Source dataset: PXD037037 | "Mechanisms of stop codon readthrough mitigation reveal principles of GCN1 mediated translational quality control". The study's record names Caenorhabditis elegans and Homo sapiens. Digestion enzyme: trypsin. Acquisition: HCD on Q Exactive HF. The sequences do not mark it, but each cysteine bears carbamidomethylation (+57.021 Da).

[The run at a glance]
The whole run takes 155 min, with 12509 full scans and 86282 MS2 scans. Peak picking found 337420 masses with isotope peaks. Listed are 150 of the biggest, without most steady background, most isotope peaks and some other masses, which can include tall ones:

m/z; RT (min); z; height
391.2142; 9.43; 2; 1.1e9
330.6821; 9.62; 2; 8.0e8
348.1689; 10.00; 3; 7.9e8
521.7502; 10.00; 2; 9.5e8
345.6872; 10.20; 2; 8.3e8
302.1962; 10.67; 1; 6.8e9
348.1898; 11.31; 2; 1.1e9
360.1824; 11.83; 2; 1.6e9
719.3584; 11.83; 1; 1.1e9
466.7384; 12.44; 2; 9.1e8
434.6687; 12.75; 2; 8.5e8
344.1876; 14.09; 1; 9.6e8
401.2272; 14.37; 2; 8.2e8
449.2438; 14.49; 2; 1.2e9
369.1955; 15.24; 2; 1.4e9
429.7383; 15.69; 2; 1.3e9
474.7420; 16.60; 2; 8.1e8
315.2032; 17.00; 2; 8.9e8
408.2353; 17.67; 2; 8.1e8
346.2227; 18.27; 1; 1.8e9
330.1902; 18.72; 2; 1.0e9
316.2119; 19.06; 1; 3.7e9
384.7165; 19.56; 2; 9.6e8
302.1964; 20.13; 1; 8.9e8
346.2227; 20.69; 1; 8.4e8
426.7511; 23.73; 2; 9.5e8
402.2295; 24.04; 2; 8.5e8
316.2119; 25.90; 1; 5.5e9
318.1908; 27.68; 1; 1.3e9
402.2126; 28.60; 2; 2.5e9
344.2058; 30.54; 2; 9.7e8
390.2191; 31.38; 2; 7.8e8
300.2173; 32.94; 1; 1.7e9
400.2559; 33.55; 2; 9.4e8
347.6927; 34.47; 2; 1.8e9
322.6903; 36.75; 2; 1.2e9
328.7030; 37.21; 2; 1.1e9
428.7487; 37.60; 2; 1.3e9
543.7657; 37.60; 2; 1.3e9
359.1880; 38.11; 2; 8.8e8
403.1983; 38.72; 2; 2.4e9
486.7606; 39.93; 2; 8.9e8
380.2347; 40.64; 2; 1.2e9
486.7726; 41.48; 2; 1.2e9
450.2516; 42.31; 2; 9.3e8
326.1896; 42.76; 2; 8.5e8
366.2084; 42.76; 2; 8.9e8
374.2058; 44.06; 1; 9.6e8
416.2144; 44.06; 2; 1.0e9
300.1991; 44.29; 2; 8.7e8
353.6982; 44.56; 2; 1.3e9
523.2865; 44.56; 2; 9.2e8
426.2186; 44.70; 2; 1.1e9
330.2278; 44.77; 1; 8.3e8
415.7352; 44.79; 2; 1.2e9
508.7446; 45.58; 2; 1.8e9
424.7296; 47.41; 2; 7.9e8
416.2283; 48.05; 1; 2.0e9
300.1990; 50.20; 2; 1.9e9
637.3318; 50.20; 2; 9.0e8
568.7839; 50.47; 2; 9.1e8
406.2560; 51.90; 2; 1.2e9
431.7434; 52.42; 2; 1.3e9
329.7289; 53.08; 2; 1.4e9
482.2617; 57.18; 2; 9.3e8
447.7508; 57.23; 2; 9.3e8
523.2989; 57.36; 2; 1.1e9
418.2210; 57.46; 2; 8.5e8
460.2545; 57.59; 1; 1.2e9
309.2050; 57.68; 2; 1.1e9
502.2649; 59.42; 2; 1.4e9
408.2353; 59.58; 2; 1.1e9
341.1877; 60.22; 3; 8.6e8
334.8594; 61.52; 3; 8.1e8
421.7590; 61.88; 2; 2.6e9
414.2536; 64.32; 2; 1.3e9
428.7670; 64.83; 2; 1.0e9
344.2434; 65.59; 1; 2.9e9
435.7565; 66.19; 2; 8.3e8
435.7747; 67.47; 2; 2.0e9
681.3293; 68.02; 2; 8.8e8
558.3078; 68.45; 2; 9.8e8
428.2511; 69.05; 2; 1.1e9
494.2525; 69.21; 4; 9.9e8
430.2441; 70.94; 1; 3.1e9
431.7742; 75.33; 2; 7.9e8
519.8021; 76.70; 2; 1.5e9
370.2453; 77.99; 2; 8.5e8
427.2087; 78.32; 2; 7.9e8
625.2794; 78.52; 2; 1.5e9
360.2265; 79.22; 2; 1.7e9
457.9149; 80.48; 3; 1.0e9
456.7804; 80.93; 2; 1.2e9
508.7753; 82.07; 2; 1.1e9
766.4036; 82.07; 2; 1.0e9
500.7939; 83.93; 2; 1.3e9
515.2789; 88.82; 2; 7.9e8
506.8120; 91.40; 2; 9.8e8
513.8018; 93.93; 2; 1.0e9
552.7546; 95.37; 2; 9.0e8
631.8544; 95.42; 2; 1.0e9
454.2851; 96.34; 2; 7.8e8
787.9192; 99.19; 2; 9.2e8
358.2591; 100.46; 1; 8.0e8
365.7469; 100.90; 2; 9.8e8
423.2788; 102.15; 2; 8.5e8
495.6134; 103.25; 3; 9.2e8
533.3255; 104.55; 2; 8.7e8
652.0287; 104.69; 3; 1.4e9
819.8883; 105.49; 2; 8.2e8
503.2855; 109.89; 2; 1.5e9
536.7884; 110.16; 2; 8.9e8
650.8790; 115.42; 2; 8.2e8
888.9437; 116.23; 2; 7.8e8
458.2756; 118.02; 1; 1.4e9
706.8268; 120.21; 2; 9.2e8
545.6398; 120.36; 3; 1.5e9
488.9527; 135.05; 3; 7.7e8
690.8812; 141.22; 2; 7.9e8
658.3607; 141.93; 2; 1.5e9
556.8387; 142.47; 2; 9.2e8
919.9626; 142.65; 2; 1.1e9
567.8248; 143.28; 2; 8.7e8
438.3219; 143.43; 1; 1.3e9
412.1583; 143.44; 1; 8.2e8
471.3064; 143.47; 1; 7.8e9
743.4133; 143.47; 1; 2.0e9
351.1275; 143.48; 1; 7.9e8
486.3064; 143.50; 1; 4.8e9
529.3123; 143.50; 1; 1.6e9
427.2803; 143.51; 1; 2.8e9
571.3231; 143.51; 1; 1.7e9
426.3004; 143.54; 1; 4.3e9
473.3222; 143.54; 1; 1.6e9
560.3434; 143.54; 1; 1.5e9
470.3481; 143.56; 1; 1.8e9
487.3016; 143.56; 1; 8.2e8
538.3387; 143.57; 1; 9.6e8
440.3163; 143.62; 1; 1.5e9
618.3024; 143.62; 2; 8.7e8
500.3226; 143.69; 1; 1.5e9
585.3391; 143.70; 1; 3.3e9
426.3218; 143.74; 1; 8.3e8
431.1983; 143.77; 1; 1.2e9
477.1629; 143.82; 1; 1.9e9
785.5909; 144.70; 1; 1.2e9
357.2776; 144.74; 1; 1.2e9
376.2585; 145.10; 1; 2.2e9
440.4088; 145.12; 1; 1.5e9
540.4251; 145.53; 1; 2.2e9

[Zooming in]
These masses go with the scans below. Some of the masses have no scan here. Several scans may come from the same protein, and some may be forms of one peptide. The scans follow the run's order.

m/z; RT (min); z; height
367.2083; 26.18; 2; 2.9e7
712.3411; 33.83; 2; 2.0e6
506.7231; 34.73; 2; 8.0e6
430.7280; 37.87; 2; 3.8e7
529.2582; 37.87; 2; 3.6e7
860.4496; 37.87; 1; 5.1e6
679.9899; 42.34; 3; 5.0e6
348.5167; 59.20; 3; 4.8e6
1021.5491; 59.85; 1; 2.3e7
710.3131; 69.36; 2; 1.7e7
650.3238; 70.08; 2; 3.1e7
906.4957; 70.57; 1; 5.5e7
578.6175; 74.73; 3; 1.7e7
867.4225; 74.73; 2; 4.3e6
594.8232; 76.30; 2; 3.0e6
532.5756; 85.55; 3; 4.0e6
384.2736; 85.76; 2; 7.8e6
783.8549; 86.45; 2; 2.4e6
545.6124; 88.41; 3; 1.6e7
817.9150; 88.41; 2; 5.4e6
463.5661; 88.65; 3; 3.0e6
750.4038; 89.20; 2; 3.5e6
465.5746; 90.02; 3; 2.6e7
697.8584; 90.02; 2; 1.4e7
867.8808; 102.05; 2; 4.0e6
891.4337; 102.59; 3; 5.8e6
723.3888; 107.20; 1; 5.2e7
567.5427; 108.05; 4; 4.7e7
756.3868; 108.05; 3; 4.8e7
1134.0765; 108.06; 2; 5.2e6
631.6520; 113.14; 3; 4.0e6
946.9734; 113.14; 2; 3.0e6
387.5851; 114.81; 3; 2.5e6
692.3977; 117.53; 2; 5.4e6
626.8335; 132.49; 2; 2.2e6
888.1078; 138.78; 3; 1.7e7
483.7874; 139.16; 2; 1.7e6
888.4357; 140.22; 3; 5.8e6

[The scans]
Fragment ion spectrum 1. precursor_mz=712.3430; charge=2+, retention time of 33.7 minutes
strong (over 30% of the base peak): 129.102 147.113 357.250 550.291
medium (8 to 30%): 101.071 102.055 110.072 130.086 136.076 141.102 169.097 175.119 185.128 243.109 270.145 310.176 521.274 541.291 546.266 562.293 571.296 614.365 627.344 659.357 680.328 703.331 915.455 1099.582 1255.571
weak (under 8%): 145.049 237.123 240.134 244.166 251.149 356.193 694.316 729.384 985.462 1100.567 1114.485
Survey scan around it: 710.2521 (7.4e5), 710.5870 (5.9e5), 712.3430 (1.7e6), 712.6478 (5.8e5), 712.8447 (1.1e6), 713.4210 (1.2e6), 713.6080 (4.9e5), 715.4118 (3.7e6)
Rank 1: PATIDDRTDEYK (prob. 70%)
Source protein: Protein F37C4.5 (F37C4.5, O44400), if the peptide is right
Annotation: 147.113 [y1], 310.176 [y2], 1255.571 [y10], 169.097 [b2], 270.145 [b3], 985.462 [b9], 129.102 [y1-H2O], 130.086 [y1-NH3], 141.102 [a2], 703.331 [precursor-H2O 2+], 102.055 [imm(E)], 136.076 [imm(Y)]

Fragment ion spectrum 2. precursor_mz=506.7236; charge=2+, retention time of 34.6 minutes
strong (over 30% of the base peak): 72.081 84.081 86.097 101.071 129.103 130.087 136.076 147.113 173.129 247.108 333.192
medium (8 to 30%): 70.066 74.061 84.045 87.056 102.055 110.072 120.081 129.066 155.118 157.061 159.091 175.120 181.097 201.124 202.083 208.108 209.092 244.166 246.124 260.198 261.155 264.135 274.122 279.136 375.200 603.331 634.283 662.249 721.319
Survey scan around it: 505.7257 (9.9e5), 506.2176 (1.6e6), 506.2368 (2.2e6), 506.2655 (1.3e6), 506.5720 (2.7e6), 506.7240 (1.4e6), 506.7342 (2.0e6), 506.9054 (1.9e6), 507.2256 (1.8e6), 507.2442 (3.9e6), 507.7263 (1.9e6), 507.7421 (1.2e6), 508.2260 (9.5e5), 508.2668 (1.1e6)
Rank 1: QYSGEDWK (prob. 99%)
Source protein: Protein F37C4.5 (F37C4.5, O44400)
Annotation: 147.113 [y1], 333.192 [y2], 634.283 [y5], 721.319 [y6], 129.103 [y1-H2O], 130.087 [y1-NH3], 274.122 [b2-H2O], 662.249 [b6-H2O], 101.071 [a1], 264.135 [a2], 84.045 [imm(E-H2O)], 84.081 [imm(K-NH3)], 102.055 [imm(E)], 136.076 [imm(Y)], 159.091 [imm(W)]

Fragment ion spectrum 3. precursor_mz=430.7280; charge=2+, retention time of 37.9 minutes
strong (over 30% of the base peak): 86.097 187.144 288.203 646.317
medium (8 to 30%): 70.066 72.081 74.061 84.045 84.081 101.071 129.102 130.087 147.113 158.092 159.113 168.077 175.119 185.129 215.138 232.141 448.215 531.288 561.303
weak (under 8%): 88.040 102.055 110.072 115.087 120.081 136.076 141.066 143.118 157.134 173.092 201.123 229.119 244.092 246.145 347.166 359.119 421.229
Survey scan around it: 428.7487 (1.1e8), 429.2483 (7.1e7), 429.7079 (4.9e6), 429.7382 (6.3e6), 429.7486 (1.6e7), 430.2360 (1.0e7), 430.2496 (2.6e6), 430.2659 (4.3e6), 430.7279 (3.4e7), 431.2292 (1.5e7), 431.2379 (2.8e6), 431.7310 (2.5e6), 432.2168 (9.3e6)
Rank 1: TLDQDLR (prob. 95%)
Source protein: Protein F37C4.5 (F37C4.5, O44400)
Annotation: 175.119 [y1], 288.203 [y2], 531.288 [y4], 646.317 [y5], 215.138 [b2], 158.092 [y1-NH3], 74.061 [a1], 187.144 [a2], 201.123 [int(LD-CO)], 229.119 [int(LD)], 244.092 [int(DQ)], 359.119 [int(DQD)], 84.045 [imm(Q-NH3)], 86.097 [imm(L/I)], 88.040 [imm(D)], 101.071 [imm(Q)]

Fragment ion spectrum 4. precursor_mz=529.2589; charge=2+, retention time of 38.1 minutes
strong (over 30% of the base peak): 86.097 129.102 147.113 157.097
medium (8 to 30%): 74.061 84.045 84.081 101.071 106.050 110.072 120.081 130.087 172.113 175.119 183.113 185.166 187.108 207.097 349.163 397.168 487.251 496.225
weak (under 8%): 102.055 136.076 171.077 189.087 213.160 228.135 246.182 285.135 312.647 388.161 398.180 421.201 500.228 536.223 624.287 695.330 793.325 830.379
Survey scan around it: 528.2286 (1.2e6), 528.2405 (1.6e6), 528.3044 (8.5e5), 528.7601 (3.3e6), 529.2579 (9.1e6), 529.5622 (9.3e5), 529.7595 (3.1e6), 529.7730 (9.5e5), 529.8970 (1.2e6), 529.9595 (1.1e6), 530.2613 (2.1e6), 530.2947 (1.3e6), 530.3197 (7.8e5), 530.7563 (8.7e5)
Rank 1: no reliable match

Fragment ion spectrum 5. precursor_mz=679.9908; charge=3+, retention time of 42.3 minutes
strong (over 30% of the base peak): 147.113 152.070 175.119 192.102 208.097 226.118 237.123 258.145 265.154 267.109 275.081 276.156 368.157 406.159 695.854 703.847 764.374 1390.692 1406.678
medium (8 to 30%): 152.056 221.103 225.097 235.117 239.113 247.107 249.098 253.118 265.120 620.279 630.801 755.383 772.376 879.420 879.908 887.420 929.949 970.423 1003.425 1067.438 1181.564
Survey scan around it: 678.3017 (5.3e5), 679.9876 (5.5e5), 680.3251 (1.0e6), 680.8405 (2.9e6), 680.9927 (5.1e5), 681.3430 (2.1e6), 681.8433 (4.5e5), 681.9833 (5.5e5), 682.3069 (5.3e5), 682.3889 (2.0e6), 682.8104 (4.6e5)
Rank 1: YTTEH[Oxidation]PQAEQIRYEEK (prob. 10%); YTTEHP[Oxidation]QAEQIRYEEK (prob. 10%)
The peaks do not settle the modification site.
Source protein: Protein F37C4.5 (F37C4.5, O44400), if the peptide is right
Annotation for the leading candidate: 147.113 [y1], 276.156 [y2], 1390.692 [y11], 695.854 [y11 2+], 772.376 [y12 2+], 887.420 [y14 2+], 265.120 [b2], 258.145 [y2-H2O], 247.107 [b2-H2O], 237.123 [a2]

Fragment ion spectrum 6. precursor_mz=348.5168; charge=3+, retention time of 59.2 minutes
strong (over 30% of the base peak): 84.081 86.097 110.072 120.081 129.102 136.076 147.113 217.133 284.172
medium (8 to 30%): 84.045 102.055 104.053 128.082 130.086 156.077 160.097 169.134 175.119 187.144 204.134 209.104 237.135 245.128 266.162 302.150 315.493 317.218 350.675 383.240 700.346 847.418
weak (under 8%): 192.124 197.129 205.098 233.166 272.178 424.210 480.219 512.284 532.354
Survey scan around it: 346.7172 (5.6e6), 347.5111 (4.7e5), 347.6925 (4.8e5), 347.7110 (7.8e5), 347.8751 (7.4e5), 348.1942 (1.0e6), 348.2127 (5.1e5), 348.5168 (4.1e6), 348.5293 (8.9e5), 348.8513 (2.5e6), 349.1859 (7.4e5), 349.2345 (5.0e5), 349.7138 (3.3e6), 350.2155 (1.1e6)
Rank 1: VPFGMEVHK (prob. 99%)
Source protein: Warthog protein 5 (wrt-5, Q9U7D3)
Annotation: 147.113 [y1], 284.172 [y2], 383.240 [y3], 192.124 [y3 2+], 512.284 [y4], 700.346 [y6], 350.675 [y6 2+], 847.418 [y7], 424.210 [y7 2+], 315.493 [y8 3+], 197.129 [b2], 129.102 [y1-H2O], 130.086 [y1-NH3], 266.162 [y2-H2O], 169.134 [a2], 205.098 [int(FG)], 217.133 [int(PF-CO)], 237.135 [int(VH)], 245.128 [int(PF)], 302.150 [int(PFG)], 84.045 [imm(E-H2O)], 84.081 [imm(K-NH3)], 102.055 [imm(E)], 104.053 [imm(M)], 110.072 [imm(H)], 120.081 [imm(F)]

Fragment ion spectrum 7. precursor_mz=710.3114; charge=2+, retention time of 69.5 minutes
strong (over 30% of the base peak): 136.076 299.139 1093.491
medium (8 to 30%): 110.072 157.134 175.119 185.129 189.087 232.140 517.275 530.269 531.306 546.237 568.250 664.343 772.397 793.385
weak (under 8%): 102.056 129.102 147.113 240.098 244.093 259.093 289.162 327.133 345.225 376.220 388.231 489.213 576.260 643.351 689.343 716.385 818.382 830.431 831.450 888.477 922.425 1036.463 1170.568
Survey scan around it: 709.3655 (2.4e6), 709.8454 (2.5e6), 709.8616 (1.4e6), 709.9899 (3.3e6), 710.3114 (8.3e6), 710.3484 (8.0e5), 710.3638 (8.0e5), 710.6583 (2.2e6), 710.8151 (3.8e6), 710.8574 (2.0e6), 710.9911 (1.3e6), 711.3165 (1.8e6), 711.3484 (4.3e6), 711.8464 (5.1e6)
Rank 1: YYGNEEFEVNR (prob. 99%)
Source protein: Heavy metal tolerance factor 1 (hmt-1, G5EFD4)
Annotation: 175.119 [y1], 289.162 [y2], 388.231 [y3], 517.275 [y4], 664.343 [y5], 793.385 [y6], 922.425 [y7], 1036.463 [y8], 1093.491 [y9], 327.133 [b2], 299.139 [a2], 244.093 [int(NE)], 259.093 [int(EE)], 102.056 [imm(E)], 136.076 [imm(Y)]

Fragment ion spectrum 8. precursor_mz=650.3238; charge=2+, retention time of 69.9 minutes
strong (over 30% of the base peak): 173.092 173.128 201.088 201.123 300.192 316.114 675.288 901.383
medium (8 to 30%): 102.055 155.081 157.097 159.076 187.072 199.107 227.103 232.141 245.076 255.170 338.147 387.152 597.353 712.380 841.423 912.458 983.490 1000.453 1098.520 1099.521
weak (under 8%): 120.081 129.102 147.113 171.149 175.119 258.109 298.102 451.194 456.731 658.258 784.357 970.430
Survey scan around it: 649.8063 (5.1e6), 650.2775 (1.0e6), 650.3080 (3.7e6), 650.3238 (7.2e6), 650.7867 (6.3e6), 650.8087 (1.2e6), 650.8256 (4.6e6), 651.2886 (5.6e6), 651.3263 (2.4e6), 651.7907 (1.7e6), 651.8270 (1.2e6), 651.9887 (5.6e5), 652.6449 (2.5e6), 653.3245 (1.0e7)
Rank 1: SIVVPEPECNR (prob. 99%)
Source protein: Protein F37C4.5 (F37C4.5, O44400)
Annotation: 175.119 [y1], 675.288 [y5], 338.147 [y5 2+], 901.383 [y7], 451.194 [y7 2+], 1000.453 [y8], 1099.521 [y9], 201.123 [b2], 300.192 [b3], 658.258 [y5-NH3], 173.128 [a2], 199.107 [int(PE-CO)], 227.103 [int(PE)], 102.055 [imm(E)]

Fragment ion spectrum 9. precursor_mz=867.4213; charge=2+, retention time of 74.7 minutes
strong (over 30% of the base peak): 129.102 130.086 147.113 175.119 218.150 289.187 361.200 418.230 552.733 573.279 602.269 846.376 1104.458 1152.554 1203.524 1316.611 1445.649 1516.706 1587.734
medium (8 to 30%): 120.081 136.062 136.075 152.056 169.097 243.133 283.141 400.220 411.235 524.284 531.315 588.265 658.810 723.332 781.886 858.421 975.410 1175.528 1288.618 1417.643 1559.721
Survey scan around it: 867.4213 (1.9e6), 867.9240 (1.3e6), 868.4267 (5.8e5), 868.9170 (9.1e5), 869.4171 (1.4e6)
Rank 1: FGRPDASDEEVIEAAK (prob. 99%)
Source protein: Heavy metal tolerance factor 1 (hmt-1, G5EFD4)
Annotation: 147.113 [y1], 218.150 [y2], 289.187 [y3], 418.230 [y4], 531.315 [y5], 361.200 [b3], 573.279 [b5], 846.376 [b8], 975.410 [b9], 1104.458 [b10], 552.733 [b10 2+], 1203.524 [b11], 602.269 [b11 2+], 1316.611 [b12], 658.810 [b12 2+], 1445.649 [b13], 723.332 [b13 2+], 1516.706 [b14], 1587.734 [b15], 129.102 [y1-H2O], 130.086 [y1-NH3], 400.220 [y4-H2O], 1175.528 [a11], 1288.618 [a12], 858.421 [precursor-H2O 2+], 243.133 [int(IE)], 120.081 [imm(F)]

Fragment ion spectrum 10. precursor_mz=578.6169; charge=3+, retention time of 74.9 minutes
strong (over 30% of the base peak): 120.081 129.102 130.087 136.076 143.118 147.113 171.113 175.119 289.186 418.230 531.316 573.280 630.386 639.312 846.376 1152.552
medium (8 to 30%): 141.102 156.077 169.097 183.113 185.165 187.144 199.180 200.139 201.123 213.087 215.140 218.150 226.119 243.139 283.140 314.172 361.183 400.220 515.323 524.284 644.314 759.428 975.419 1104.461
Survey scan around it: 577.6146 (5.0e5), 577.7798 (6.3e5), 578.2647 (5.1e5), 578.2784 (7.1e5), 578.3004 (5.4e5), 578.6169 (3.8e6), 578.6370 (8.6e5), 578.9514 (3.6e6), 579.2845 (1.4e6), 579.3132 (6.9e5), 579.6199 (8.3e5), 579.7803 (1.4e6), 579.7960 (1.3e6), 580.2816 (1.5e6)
The same neutral mass as scan 9, in a different charge state and at about the same time. Recurring here: that scan's b8, b9, b10, y1, y2, y3, y4 and y5.
Rank 1: FGRPDASDEEVIEAAK (prob. 99%)
Source protein: Heavy metal tolerance factor 1 (hmt-1, G5EFD4)
Annotation: 147.113 [y1], 218.150 [y2], 289.186 [y3], 418.230 [y4], 531.316 [y5], 630.386 [y6], 759.428 [y7], 573.280 [b5], 644.314 [b6], 846.376 [b8], 975.419 [b9], 1104.461 [b10], 129.102 [y1-H2O], 130.087 [y1-NH3], 200.139 [y2-H2O], 201.123 [y2-NH3], 400.220 [y4-H2O], 213.087 [int(PD)], 314.172 [int(IEA)], 120.081 [imm(F)]

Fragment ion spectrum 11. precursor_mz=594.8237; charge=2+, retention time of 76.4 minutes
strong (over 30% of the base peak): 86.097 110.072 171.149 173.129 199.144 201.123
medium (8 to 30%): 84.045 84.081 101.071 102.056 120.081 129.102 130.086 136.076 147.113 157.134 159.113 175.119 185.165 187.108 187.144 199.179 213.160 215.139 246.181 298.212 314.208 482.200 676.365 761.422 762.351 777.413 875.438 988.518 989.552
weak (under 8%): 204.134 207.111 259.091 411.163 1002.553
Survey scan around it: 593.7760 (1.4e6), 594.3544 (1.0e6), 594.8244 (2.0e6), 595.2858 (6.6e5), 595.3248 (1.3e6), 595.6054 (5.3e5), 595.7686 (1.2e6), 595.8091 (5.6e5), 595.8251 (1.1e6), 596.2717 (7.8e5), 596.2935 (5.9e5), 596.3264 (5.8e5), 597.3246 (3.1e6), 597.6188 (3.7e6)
Rank 1: TVLLEEEEVK (prob. 99%)
Source protein: NADP-dependent oxidoreductase domain-containing protein (CELE_F53F1.3, P91998)
Annotation: 147.113 [y1], 246.181 [y2], 762.351 [y6], 875.438 [y7], 988.518 [y8], 201.123 [b2], 314.208 [b3], 129.102 [y1-H2O], 130.086 [y1-NH3], 173.129 [a2], 185.165 [int(VL-CO)], 213.160 [int(VL)], 259.091 [int(EE)], 84.045 [imm(E-H2O)], 84.081 [imm(K-NH3)], 86.097 [imm(L/I)], 102.056 [imm(E)]

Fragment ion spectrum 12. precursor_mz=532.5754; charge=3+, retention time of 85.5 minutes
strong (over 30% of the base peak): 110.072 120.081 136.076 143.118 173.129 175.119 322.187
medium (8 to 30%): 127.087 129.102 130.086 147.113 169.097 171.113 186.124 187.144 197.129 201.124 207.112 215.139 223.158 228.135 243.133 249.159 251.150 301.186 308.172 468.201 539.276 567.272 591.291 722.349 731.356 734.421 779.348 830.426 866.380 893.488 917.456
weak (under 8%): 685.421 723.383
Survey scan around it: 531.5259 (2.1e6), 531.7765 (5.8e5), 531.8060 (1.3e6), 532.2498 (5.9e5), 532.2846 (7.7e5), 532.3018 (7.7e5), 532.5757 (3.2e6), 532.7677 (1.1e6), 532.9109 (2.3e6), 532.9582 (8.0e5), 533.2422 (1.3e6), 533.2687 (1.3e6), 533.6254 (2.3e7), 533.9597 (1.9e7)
Rank 1: HIGCVYSGMGPDFR (prob. 99%)
Source protein: Proteasome subunit alpha type-2 (pas-2, Q27488)
Annotation: 175.119 [y1], 322.187 [y2], 591.291 [y5], 779.348 [y7], 866.380 [y8], 251.150 [b2], 308.172 [b3], 468.201 [b4], 567.272 [b5], 223.158 [a2], 539.276 [a5], 143.118 [int(IG-CO)], 171.113 [int(IG)], 110.072 [imm(H)], 120.081 [imm(F)], 136.076 [imm(Y)]

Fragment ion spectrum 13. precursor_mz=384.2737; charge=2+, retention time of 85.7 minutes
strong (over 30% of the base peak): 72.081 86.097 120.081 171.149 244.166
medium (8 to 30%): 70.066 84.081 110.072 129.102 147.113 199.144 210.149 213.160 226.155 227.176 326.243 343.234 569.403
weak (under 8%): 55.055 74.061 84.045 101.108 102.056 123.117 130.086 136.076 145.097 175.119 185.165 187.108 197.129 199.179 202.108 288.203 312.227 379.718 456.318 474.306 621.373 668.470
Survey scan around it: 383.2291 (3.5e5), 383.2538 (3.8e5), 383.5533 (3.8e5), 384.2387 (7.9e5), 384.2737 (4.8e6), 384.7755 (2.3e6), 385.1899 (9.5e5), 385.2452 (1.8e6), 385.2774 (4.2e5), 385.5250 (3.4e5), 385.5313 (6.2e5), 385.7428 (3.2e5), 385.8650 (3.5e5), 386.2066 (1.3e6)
Rank 1: VVLLVPK (prob. 99%)
Source protein: Helicase ATP-binding domain-containing protein (drh-3, Q93413)
Annotation: 147.113 [y1], 244.166 [y2], 343.234 [y3], 456.318 [y4], 569.403 [y5], 668.470 [y6], 199.144 [b2], 312.227 [b3], 129.102 [y1-H2O], 130.086 [y1-NH3], 226.155 [y2-H2O], 171.149 [a2], 185.165 [int(VL-CO)], 197.129 [int(VP)], 199.179 [int(LL-CO)], 213.160 [int(VL)], 227.176 [int(LL)], 326.243 [int(VLL)], 70.066 [imm(P)], 72.081 [imm(V)], 84.081 [imm(K-NH3)], 86.097 [imm(L/I)], 101.108 [imm(K)]

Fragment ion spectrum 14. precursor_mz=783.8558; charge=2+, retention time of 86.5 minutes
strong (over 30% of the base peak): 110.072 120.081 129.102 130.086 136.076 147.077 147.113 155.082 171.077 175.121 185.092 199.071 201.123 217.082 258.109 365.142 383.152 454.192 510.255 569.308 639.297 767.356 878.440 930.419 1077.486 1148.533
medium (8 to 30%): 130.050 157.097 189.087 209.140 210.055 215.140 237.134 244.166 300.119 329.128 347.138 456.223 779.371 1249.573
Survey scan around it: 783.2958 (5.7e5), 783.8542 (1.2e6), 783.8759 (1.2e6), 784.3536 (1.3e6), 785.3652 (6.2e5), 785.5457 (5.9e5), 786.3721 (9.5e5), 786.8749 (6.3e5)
Rank 1: ESTTAFYQESFEK (prob. 99%)
Source protein: Cullin-2 (cul-2, Q17390)
Annotation: 147.113 [y1], 510.255 [y4], 639.297 [y5], 767.356 [y6], 930.419 [y7], 1077.486 [y8], 1148.533 [y9], 1249.573 [y10], 217.082 [b2], 129.102 [y1-H2O], 130.086 [y1-NH3], 199.071 [b2-H2O], 300.119 [b3-H2O], 189.087 [a2], 258.109 [int(QE)], 120.081 [imm(F)], 136.076 [imm(Y)]

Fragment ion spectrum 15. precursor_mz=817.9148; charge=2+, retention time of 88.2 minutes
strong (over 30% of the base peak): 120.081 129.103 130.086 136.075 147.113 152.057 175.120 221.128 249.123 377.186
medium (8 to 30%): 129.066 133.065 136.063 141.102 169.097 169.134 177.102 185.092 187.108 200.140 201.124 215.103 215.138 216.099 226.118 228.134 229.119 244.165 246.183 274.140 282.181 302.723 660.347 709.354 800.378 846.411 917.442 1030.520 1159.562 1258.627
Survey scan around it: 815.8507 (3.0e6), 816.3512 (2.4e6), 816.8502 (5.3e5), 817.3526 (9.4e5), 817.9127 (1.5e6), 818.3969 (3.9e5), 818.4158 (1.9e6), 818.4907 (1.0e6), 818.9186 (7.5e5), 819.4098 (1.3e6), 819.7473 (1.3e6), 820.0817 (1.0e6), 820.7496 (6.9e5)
Rank 1: TFQVELAHGYNEVK (prob. 99%)
Source protein: Protein F37C4.5 (F37C4.5, O44400)
Annotation: 147.113 [y1], 246.183 [y2], 709.354 [y6], 846.411 [y7], 917.442 [y8], 1030.520 [y9], 1159.562 [y10], 1258.627 [y11], 249.123 [b2], 377.186 [b3], 129.103 [y1-H2O], 130.086 [y1-NH3], 221.128 [a2], 200.140 [int(QV-CO)], 201.124 [int(VE-CO)], 228.134 [int(QV)], 229.119 [int(VE)], 120.081 [imm(F)], 136.075 [imm(Y)]

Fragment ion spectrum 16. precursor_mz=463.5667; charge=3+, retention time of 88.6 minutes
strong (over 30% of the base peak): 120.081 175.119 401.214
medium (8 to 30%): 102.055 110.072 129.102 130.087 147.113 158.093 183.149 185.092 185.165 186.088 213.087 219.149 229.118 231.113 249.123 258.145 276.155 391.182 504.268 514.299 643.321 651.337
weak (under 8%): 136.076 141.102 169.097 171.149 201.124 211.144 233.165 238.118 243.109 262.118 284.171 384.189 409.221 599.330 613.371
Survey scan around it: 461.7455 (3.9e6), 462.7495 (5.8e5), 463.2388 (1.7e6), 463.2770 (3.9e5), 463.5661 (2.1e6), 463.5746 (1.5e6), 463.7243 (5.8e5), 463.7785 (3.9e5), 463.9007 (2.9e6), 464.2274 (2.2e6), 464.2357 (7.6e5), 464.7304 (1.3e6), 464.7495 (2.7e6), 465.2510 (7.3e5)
Rank 1: NQEGAEFVIPER (prob. 90%)
Source protein: Protein F37C4.5 (F37C4.5, O44400)
Annotation: 175.119 [y1], 401.214 [y3], 514.299 [y4], 613.371 [y5], 243.109 [b2], 158.093 [y1-NH3], 384.189 [y3-NH3], 183.149 [int(IP-CO)], 211.144 [int(IP)], 102.055 [imm(E)], 120.081 [imm(F)]

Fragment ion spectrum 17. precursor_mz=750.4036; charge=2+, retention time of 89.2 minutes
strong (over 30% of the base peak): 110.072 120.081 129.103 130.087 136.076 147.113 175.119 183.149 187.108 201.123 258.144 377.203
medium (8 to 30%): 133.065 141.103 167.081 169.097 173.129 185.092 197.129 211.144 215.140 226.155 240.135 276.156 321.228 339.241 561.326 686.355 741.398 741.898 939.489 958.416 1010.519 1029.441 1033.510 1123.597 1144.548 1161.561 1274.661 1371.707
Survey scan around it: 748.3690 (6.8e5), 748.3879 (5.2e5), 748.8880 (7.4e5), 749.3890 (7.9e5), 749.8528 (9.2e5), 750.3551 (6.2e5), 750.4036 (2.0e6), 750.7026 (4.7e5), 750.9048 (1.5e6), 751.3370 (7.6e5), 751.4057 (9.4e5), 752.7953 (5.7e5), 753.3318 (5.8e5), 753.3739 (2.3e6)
Rank 1: KPIQDELDAITEK (prob. 99%)
Source protein: Tubulin polymerization-promoting protein homolog (tppp-1, P91127)
Annotation: 147.113 [y1], 276.156 [y2], 377.203 [y3], 561.326 [y5], 1033.510 [y9], 1161.561 [y10], 1274.661 [y11], 1371.707 [y12], 686.355 [y12 2+], 226.155 [b2], 339.241 [b3], 939.489 [b8], 1010.519 [b9], 1123.597 [b10], 129.103 [y1-H2O], 130.087 [y1-NH3], 258.144 [y2-H2O], 1144.548 [y10-NH3], 321.228 [b3-H2O], 741.398 [precursor-H2O 2+], 741.898 [precursor-NH3 2+], 183.149 [int(PI-CO)], 197.129 [int(IT-H2O)], 211.144 [int(PI)], 215.140 [int(IT)]

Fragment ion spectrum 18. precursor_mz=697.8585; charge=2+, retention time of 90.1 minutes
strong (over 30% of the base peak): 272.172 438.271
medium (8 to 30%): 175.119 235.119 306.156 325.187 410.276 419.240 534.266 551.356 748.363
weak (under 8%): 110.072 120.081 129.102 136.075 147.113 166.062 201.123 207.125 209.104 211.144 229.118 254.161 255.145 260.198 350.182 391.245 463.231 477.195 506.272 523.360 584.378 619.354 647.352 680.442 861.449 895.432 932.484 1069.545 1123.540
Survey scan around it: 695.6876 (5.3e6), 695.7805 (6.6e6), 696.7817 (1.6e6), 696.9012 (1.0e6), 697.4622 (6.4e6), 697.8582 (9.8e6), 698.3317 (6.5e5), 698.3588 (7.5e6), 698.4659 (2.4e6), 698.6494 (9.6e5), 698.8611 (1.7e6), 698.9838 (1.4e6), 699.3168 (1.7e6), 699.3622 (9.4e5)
Rank 1: DLPHALPYTDPR (prob. 99%)
Source protein: Heavy metal tolerance factor 1 (hmt-1, G5EFD4)
Annotation: 175.119 [y1], 272.172 [y2], 748.363 [y6], 861.449 [y7], 932.484 [y8], 1069.545 [y9], 229.118 [b2], 463.231 [b4], 534.266 [b5], 647.352 [b6], 1123.540 [b10], 254.161 [y2-H2O], 255.145 [y2-NH3], 201.123 [a2], 506.272 [a5], 619.354 [a6], 207.125 [int(PH-CO)], 209.104 [int(HA)], 211.144 [int(LP)], 235.119 [int(PH)], 306.156 [int(PHA)], 419.240 [int(LPHA)], 477.195 [int(PYTD)], 110.072 [imm(H)], 136.075 [imm(Y)]

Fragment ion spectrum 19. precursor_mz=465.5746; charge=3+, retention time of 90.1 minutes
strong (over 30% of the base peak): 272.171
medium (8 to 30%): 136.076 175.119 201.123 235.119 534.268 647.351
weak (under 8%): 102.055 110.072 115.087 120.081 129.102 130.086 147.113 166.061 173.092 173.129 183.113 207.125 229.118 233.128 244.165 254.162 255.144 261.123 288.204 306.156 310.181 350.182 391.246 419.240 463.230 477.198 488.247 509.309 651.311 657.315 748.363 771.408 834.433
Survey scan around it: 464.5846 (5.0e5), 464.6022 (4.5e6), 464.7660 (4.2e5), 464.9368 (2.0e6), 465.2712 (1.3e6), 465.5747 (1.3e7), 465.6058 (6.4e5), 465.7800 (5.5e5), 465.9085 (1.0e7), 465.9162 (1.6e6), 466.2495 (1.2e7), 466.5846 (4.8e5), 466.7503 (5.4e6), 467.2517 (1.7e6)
Same neutral mass as scan 18, at another charge and at about the same time. Shared peaks include scan 18's b2, b4, b5, b6, y1, y2 and y6.
Rank 1: DLPHALPYTDPR (prob. 99%)
Source protein: Heavy metal tolerance factor 1 (hmt-1, G5EFD4)
Annotation: 175.119 [y1], 272.171 [y2], 488.247 [y4], 651.311 [y5], 748.363 [y6], 229.118 [b2], 463.230 [b4], 534.268 [b5], 647.351 [b6], 254.162 [y2-H2O], 255.144 [y2-NH3], 201.123 [a2], 207.125 [int(PH-CO)], 233.128 [int(PY-CO)], 235.119 [int(PH)], 261.123 [int(PY)], 306.156 [int(PHA)], 419.240 [int(LPHA)], 477.198 [int(PYTD)], 110.072 [imm(H)], 136.076 [imm(Y)]

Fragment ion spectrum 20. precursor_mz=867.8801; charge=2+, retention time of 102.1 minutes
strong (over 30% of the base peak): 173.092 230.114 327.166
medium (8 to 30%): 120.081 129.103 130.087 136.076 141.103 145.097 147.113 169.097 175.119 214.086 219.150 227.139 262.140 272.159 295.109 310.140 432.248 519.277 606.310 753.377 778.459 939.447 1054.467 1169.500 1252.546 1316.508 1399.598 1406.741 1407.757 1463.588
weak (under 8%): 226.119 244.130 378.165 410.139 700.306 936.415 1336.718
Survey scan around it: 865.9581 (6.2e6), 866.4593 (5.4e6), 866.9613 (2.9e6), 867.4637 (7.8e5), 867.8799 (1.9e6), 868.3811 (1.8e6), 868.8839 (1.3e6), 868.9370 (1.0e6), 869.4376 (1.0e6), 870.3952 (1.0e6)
Rank 1: TAVFM[Oxidation]DDGEFSSGLDK (prob. 99%)
Source protein: Cullin-2 (cul-2, Q17390)
Annotation: 147.113 [y1], 262.140 [y2], 432.248 [y4], 519.277 [y5], 606.310 [y6], 753.377 [y7], 939.447 [y9], 1054.467 [y10], 1169.500 [y11], 1463.588 [y13], 173.092 [b2], 272.159 [b3], 129.103 [y1-H2O], 130.087 [y1-NH3], 244.130 [y2-H2O], 1399.598 [y13-CH4SO], 145.097 [a2], 295.109 [int(FM[Oxidation])], 410.139 [int(FM[Oxidation]D)], 120.081 [imm(F)]

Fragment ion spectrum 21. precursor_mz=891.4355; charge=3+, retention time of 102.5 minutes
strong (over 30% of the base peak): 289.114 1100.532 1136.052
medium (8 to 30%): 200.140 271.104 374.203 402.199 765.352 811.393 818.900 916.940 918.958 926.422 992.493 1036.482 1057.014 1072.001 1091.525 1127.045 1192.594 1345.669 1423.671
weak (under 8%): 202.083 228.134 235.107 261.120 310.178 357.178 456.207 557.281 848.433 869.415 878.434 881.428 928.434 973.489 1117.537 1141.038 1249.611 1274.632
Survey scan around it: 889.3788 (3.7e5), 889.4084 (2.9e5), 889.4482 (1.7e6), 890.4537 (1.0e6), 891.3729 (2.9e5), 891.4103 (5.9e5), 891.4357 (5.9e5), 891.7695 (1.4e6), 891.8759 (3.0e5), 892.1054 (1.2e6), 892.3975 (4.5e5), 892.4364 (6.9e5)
Rank 1: SSNIASEFSIGRPATIDDRTDEYK (prob. 99%)
Source protein: Protein F37C4.5 (F37C4.5, O44400)
Annotation: 310.178 [y2], 811.393 [y6], 926.422 [y7], 1423.671 [y12], 818.900 [y14 2+], 918.958 [y16 2+], 992.493 [y17 2+], 1057.014 [y18 2+], 1100.532 [y19 2+], 1136.052 [y20 2+], 1192.594 [y21 2+], 289.114 [b3], 402.199 [b4], 1249.611 [b12], 1117.537 [b21 2+], 1091.525 [y19-H2O 2+], 1127.045 [y20-H2O 2+], 271.104 [b3-H2O], 456.207 [b5-NH3], 261.120 [a3], 374.203 [a4], 200.140 [int(NI-CO)], 202.083 [int(SN)], 228.134 [int(NI)], 235.107 [int(FS)]

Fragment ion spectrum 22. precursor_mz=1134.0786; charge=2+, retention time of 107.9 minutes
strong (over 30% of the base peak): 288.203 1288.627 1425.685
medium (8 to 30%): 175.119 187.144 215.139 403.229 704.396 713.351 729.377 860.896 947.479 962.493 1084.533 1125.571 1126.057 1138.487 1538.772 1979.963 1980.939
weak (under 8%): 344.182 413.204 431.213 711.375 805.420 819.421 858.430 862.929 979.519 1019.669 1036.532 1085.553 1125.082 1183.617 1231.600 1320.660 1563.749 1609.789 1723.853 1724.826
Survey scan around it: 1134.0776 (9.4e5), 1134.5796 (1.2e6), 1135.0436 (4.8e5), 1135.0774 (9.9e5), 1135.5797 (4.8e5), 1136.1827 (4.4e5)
Rank 1: TIESLNALHGFHQDTTVDLR (prob. 99%)
Source protein: Protein F37C4.5 (F37C4.5, O44400)
Annotation: 175.119 [y1], 288.203 [y2], 403.229 [y3], 704.396 [y6], 819.421 [y7], 947.479 [y8], 1084.533 [y9], 1231.600 [y10], 1288.627 [y11], 1425.685 [y12], 713.351 [y12 2+], 1538.772 [y13], 1723.853 [y15], 962.493 [y17 2+], 215.139 [b2], 344.182 [b3], 431.213 [b4], 729.377 [b7], 979.519 [b9], 1036.532 [b10], 1183.617 [b11], 1320.660 [b12], 1563.749 [b14], 1979.963 [b18], 413.204 [b4-H2O], 187.144 [a2], 1125.571 [precursor-NH3 2+]

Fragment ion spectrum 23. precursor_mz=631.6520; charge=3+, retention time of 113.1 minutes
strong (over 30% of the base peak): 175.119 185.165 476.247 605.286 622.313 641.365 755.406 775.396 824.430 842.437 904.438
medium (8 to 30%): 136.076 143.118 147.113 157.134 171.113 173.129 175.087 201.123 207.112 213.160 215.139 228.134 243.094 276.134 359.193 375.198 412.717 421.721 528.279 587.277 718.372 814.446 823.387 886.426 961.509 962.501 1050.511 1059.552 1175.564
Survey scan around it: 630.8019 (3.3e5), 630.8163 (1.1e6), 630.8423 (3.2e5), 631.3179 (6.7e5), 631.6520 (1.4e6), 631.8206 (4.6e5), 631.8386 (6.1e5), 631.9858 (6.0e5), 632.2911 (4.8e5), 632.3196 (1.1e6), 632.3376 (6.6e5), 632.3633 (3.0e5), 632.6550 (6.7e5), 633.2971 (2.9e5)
Rank 1: ERELLNSFEGLETAER (prob. 99%)
Source protein: Coiled-coil domain-containing protein 51 (CELE_ZC477.3, H2KZ70)
Annotation: 175.119 [y1], 375.198 [y3], 476.247 [y4], 605.286 [y5], 718.372 [y6], 775.396 [y7], 904.438 [y8], 528.279 [b4], 641.365 [b5], 755.406 [b6], 842.437 [b7], 421.721 [b7 2+], 1175.564 [b10], 587.277 [y5-H2O], 886.426 [y8-H2O], 824.430 [b7-H2O], 412.717 [b7-H2O 2+], 814.446 [a7], 143.118 [int(GL-CO)], 171.113 [int(GL)], 228.134 [int(LN)]

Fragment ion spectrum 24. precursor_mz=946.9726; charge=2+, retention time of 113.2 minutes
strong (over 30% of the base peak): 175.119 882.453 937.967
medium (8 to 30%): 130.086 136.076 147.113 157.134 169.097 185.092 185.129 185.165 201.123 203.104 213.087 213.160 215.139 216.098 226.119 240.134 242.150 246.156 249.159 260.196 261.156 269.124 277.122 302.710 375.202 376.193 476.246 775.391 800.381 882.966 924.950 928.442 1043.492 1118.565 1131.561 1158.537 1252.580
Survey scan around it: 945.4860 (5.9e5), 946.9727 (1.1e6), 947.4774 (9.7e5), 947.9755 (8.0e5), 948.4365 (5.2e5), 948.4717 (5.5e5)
Same neutral mass as scan 23, in a different charge state and at about the same time. Shared peaks include that scan's y1, y3, y4 and y7.
Rank 1: ERELLNSFEGLETAER (prob. 90%)
Source protein: Coiled-coil domain-containing protein 51 (CELE_ZC477.3, H2KZ70)
Annotation: 175.119 [y1], 375.202 [y3], 476.246 [y4], 775.391 [y7], 1252.580 [y11], 882.453 [y15 2+], 1118.565 [b9], 269.124 [b2-NH3], 1158.537 [b10-NH3], 937.967 [precursor-H2O 2+]

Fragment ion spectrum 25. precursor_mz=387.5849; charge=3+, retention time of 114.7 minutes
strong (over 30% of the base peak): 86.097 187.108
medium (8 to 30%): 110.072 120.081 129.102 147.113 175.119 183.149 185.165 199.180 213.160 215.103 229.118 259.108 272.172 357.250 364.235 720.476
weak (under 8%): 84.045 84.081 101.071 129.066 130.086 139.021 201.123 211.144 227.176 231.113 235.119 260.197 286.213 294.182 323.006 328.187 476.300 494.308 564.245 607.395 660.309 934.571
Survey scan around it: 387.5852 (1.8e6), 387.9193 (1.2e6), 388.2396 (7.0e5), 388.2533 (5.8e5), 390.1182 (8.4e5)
Rank 1: IIDVLLHPIK (prob. 99%)
Source protein: RING-type domain-containing protein (C56A3.4, Q18875)
Annotation: 147.113 [y1], 260.197 [y2], 357.250 [y3], 494.308 [y4], 607.395 [y5], 720.476 [y6], 934.571 [y8], 227.176 [b2], 129.102 [y1-H2O], 130.086 [y1-NH3], 476.300 [y4-H2O], 199.180 [a2], 183.149 [int(PI-CO)], 185.165 [int(VL-CO)], 187.108 [int(DV-CO)], 201.123 [int(ID-CO)], 211.144 [int(PI)], 213.160 [int(VL)], 215.103 [int(DV)], 229.118 [int(ID)], 235.119 [int(HP)], 328.187 [int(IDV)], 364.235 [int(LLH)], 84.081 [imm(K-NH3)], 86.097 [imm(L/I)], 110.072 [imm(H)]

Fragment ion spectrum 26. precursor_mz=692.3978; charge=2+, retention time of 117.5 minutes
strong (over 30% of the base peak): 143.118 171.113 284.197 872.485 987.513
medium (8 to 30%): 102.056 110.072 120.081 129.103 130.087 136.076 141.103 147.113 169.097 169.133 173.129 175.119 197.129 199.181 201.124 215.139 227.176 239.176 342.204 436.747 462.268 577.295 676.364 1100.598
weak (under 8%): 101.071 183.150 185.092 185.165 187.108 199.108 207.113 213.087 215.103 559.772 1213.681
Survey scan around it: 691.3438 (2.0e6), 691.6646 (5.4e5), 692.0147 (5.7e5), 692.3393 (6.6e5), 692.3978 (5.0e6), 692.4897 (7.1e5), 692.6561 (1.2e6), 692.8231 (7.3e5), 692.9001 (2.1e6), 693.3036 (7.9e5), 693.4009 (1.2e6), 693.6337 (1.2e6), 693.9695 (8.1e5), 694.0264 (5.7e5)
Rank 1: AVIIDPVVDTVSR (prob. 99%)
Source protein: Metallo-beta-lactamase domain-containing protein (ethe-1, O17636)
Annotation: 175.119 [y1], 462.268 [y4], 577.295 [y5], 676.364 [y6], 872.485 [y8], 436.747 [y8 2+], 987.513 [y9], 1100.598 [y10], 1213.681 [y11], 171.113 [b2], 284.197 [b3], 143.118 [a2], 169.097 [int(VS-H2O)], 169.133 [int(PV-CO)], 173.129 [int(TV-CO)], 185.092 [int(DP-CO)], 187.108 [int(VS)], 197.129 [int(PV)], 199.181 [int(II-CO)], 201.124 [int(TV)], 213.087 [int(DP)], 215.103 [int(VD)], 227.176 [int(II)], 342.204 [int(IID)]

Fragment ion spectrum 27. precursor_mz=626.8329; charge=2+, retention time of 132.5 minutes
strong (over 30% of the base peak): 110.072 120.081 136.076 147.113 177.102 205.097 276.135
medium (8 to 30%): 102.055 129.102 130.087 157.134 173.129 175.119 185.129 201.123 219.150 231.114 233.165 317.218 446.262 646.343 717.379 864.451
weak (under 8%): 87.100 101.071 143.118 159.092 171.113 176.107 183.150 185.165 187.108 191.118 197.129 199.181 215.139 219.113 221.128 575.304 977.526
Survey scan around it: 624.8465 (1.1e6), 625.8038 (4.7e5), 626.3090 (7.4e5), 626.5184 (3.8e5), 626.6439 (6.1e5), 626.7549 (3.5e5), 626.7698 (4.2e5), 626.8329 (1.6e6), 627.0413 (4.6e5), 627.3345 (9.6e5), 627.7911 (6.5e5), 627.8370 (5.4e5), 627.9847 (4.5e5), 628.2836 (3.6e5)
Rank 1: GFALFAAEEGIK (prob. 99%)
Source protein: Phosphorylase b kinase regulatory subunit (CELE_Y67D8A.2, H2L0I6)
Annotation: 147.113 [y1], 317.218 [y3], 446.262 [y4], 575.304 [y5], 646.343 [y6], 717.379 [y7], 864.451 [y8], 977.526 [y9], 205.097 [b2], 276.135 [b3], 129.102 [y1-H2O], 130.087 [y1-NH3], 177.102 [a2], 143.118 [int(GI-CO)], 157.134 [int(AL-CO)], 171.113 [int(GI)], 185.129 [int(AL)], 191.118 [int(FA-CO)], 219.113 [int(FA)], 102.055 [imm(E)], 120.081 [imm(F)]

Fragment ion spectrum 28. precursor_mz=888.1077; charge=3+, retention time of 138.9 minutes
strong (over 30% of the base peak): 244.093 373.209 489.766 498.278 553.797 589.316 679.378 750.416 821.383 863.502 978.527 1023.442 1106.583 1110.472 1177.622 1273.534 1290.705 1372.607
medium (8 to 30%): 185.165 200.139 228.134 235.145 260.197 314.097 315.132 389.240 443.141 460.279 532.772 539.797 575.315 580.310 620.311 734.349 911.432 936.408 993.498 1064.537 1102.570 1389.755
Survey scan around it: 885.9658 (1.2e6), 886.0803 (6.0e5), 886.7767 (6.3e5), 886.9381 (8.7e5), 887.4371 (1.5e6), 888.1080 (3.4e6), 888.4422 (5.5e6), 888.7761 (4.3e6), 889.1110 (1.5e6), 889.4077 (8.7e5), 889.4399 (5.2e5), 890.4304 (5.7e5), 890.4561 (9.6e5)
Rank 1: LTLHDVAIDQALVYSSDSNCAELK (prob. 99%)
Source protein: Protein F37C4.5 (F37C4.5, O44400)
Annotation: 260.197 [y2], 389.240 [y3], 460.279 [y4], 620.311 [y5], 734.349 [y6], 821.383 [y7], 936.408 [y8], 1023.442 [y9], 1110.472 [y10], 1273.534 [y11], 1372.607 [y12], 580.310 [b5], 679.378 [b6], 750.416 [b7], 863.502 [b8], 978.527 [b9], 489.766 [b9 2+], 1106.583 [b10], 553.797 [b10 2+], 1177.622 [b11], 589.316 [b11 2+], 1290.705 [b12], 244.093 [int(DQ)], 315.132 [int(DQA)]

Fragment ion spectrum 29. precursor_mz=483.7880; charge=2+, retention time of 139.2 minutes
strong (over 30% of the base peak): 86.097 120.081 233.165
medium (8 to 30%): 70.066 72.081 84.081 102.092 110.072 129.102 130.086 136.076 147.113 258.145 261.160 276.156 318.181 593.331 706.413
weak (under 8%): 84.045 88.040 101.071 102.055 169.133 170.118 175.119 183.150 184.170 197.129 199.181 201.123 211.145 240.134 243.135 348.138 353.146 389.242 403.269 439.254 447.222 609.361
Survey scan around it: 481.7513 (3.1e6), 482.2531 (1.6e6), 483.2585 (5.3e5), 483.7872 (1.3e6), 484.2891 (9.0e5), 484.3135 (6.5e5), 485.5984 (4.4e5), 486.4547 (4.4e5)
Rank 1: FILGFIEK (prob. 99%)
Source protein: RING-type domain-containing protein (C56A3.4, Q18875)
Annotation: 147.113 [y1], 276.156 [y2], 389.242 [y3], 593.331 [y5], 706.413 [y6], 261.160 [b2], 129.102 [y1-H2O], 130.086 [y1-NH3], 258.145 [y2-H2O], 233.165 [a2], 243.135 [int(IE)], 318.181 [int(LGF)], 447.222 [int(GFIE)], 84.045 [imm(E-H2O)], 84.081 [imm(K-NH3)], 86.097 [imm(L/I)], 102.055 [imm(E)], 120.081 [imm(F)]

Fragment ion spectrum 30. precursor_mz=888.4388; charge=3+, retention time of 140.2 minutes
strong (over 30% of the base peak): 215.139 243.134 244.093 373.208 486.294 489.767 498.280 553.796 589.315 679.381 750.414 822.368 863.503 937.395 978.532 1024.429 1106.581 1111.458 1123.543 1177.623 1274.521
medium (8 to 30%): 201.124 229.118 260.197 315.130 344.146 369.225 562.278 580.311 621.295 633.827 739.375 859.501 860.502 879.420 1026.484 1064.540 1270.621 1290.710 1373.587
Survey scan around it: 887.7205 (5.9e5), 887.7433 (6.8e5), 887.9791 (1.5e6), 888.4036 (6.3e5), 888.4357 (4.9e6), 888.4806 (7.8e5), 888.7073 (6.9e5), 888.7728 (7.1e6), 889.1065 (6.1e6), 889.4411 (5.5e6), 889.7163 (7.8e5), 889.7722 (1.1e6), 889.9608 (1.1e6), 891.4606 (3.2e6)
Against scan 28, the neutral mass is about 0.99 Da heavier. Recurring here: that scan's b9, b9 2+, b10, b10 2+, b11, b11 2+, b12 and y2. Moved by the same mass: that scan's y7 to 822.368, y8 to 937.395, y9 to 1024.429, y10 to 1111.458, y11 to 1274.521.
Rank 1: LTLHDVAIDQALVYSSDSN[Deamidated]CAELK (prob. 55%)
Source protein: Protein F37C4.5 (F37C4.5, O44400), if the peptide is right
Annotation: 260.197 [y2], 822.368 [y7], 937.395 [y8], 1024.429 [y9], 1111.458 [y10], 1274.521 [y11], 1373.587 [y12], 215.139 [b2], 580.311 [b5], 679.381 [b6], 750.414 [b7], 863.503 [b8], 978.532 [b9], 489.767 [b9 2+], 1106.581 [b10], 553.796 [b10 2+], 1177.623 [b11], 589.315 [b11 2+], 1290.710 [b12], 201.124 [int(ID-CO)], 229.118 [int(ID)], 243.134 [int(EL)], 244.093 [int(DQ)], 315.130 [int(DQA)]

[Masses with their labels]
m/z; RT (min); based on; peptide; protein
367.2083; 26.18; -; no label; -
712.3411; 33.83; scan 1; PATIDDRTDEYK (uncertain); F37C4.5, if the peptide is right
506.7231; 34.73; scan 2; QYSGEDWK; F37C4.5
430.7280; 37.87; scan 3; TLDQDLR; F37C4.5
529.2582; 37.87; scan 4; no label; -
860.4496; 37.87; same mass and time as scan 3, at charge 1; TLDQDLR; F37C4.5
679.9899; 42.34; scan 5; YTTEH[Oxidation]PQAEQIRYEEK (only a guess); F37C4.5, if the peptide is right
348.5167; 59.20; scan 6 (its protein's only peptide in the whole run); VPFGMEVHK; wrt-5 (rests on one peptide)
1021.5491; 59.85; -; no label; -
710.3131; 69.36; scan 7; YYGNEEFEVNR; hmt-1
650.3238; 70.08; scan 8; SIVVPEPECNR; F37C4.5
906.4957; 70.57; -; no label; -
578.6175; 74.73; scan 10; FGRPDASDEEVIEAAK; hmt-1
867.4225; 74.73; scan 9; FGRPDASDEEVIEAAK; hmt-1
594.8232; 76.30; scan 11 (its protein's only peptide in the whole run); TVLLEEEEVK; NADP-dependent oxidoreductase domain-containing protein (P91998) (rests on one peptide)
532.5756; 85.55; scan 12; HIGCVYSGMGPDFR; pas-2
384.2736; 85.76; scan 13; VVLLVPK; drh-3
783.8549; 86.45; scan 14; ESTTAFYQESFEK; cul-2
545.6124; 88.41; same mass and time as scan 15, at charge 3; TFQVELAHGYNEVK; F37C4.5
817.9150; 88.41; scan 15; TFQVELAHGYNEVK; F37C4.5
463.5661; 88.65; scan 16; NQEGAEFVIPER; F37C4.5
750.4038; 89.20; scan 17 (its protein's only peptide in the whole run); KPIQDELDAITEK; tppp-1 (rests on one peptide)
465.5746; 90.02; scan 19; DLPHALPYTDPR; hmt-1
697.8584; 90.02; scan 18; DLPHALPYTDPR; hmt-1
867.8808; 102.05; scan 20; TAVFM[Oxidation]DDGEFSSGLDK; cul-2
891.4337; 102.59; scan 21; SSNIASEFSIGRPATIDDRTDEYK; F37C4.5
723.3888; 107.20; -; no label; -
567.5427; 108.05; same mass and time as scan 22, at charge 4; TIESLNALHGFHQDTTVDLR; F37C4.5
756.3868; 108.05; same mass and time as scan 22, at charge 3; TIESLNALHGFHQDTTVDLR; F37C4.5
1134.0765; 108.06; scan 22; TIESLNALHGFHQDTTVDLR; F37C4.5
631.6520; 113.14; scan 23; ERELLNSFEGLETAER; Coiled-coil domain-containing protein 51 (H2KZ70)
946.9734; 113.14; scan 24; ERELLNSFEGLETAER; Coiled-coil domain-containing protein 51 (H2KZ70)
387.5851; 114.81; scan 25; IIDVLLHPIK; C56A3.4
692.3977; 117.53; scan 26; AVIIDPVVDTVSR; ethe-1
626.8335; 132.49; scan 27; GFALFAAEEGIK; Phosphorylase b kinase regulatory subunit (H2L0I6)
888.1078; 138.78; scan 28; LTLHDVAIDQALVYSSDSNCAELK; F37C4.5
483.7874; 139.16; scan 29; FILGFIEK; C56A3.4
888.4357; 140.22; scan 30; LTLHDVAIDQALVYSSDSN[Deamidated]CAELK (uncertain); F37C4.5, if the peptide is right

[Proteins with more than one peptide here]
- Scans 2, 3, 8, 15, 16, 21, 22 and 28: 8 peptides of Protein F37C4.5 (F37C4.5, O44400). These scans cover residues 10-33, 35-48, 78-89, 143-162, 167-173, 251-258, 285-295 and 337-360 of its 556 residues. Scans 1, 5 and 30 may belong here too.
- Scans 7, 9, 10, 18 and 19: 3 peptides of Heavy metal tolerance factor 1 (hmt-1, G5EFD4). These scans cover residues 424-434, 536-547 and 646-661 of its 801 residues.
- Scans 14 and 20: 2 peptides of Cullin-2 (cul-2, Q17390). These scans cover residues 230-242 and 388-403 of its 791 residues.
- Scans 25 and 29: 2 peptides of RING-type domain-containing protein (C56A3.4, Q18875). These scans cover residues 114-131 of its 221 residues.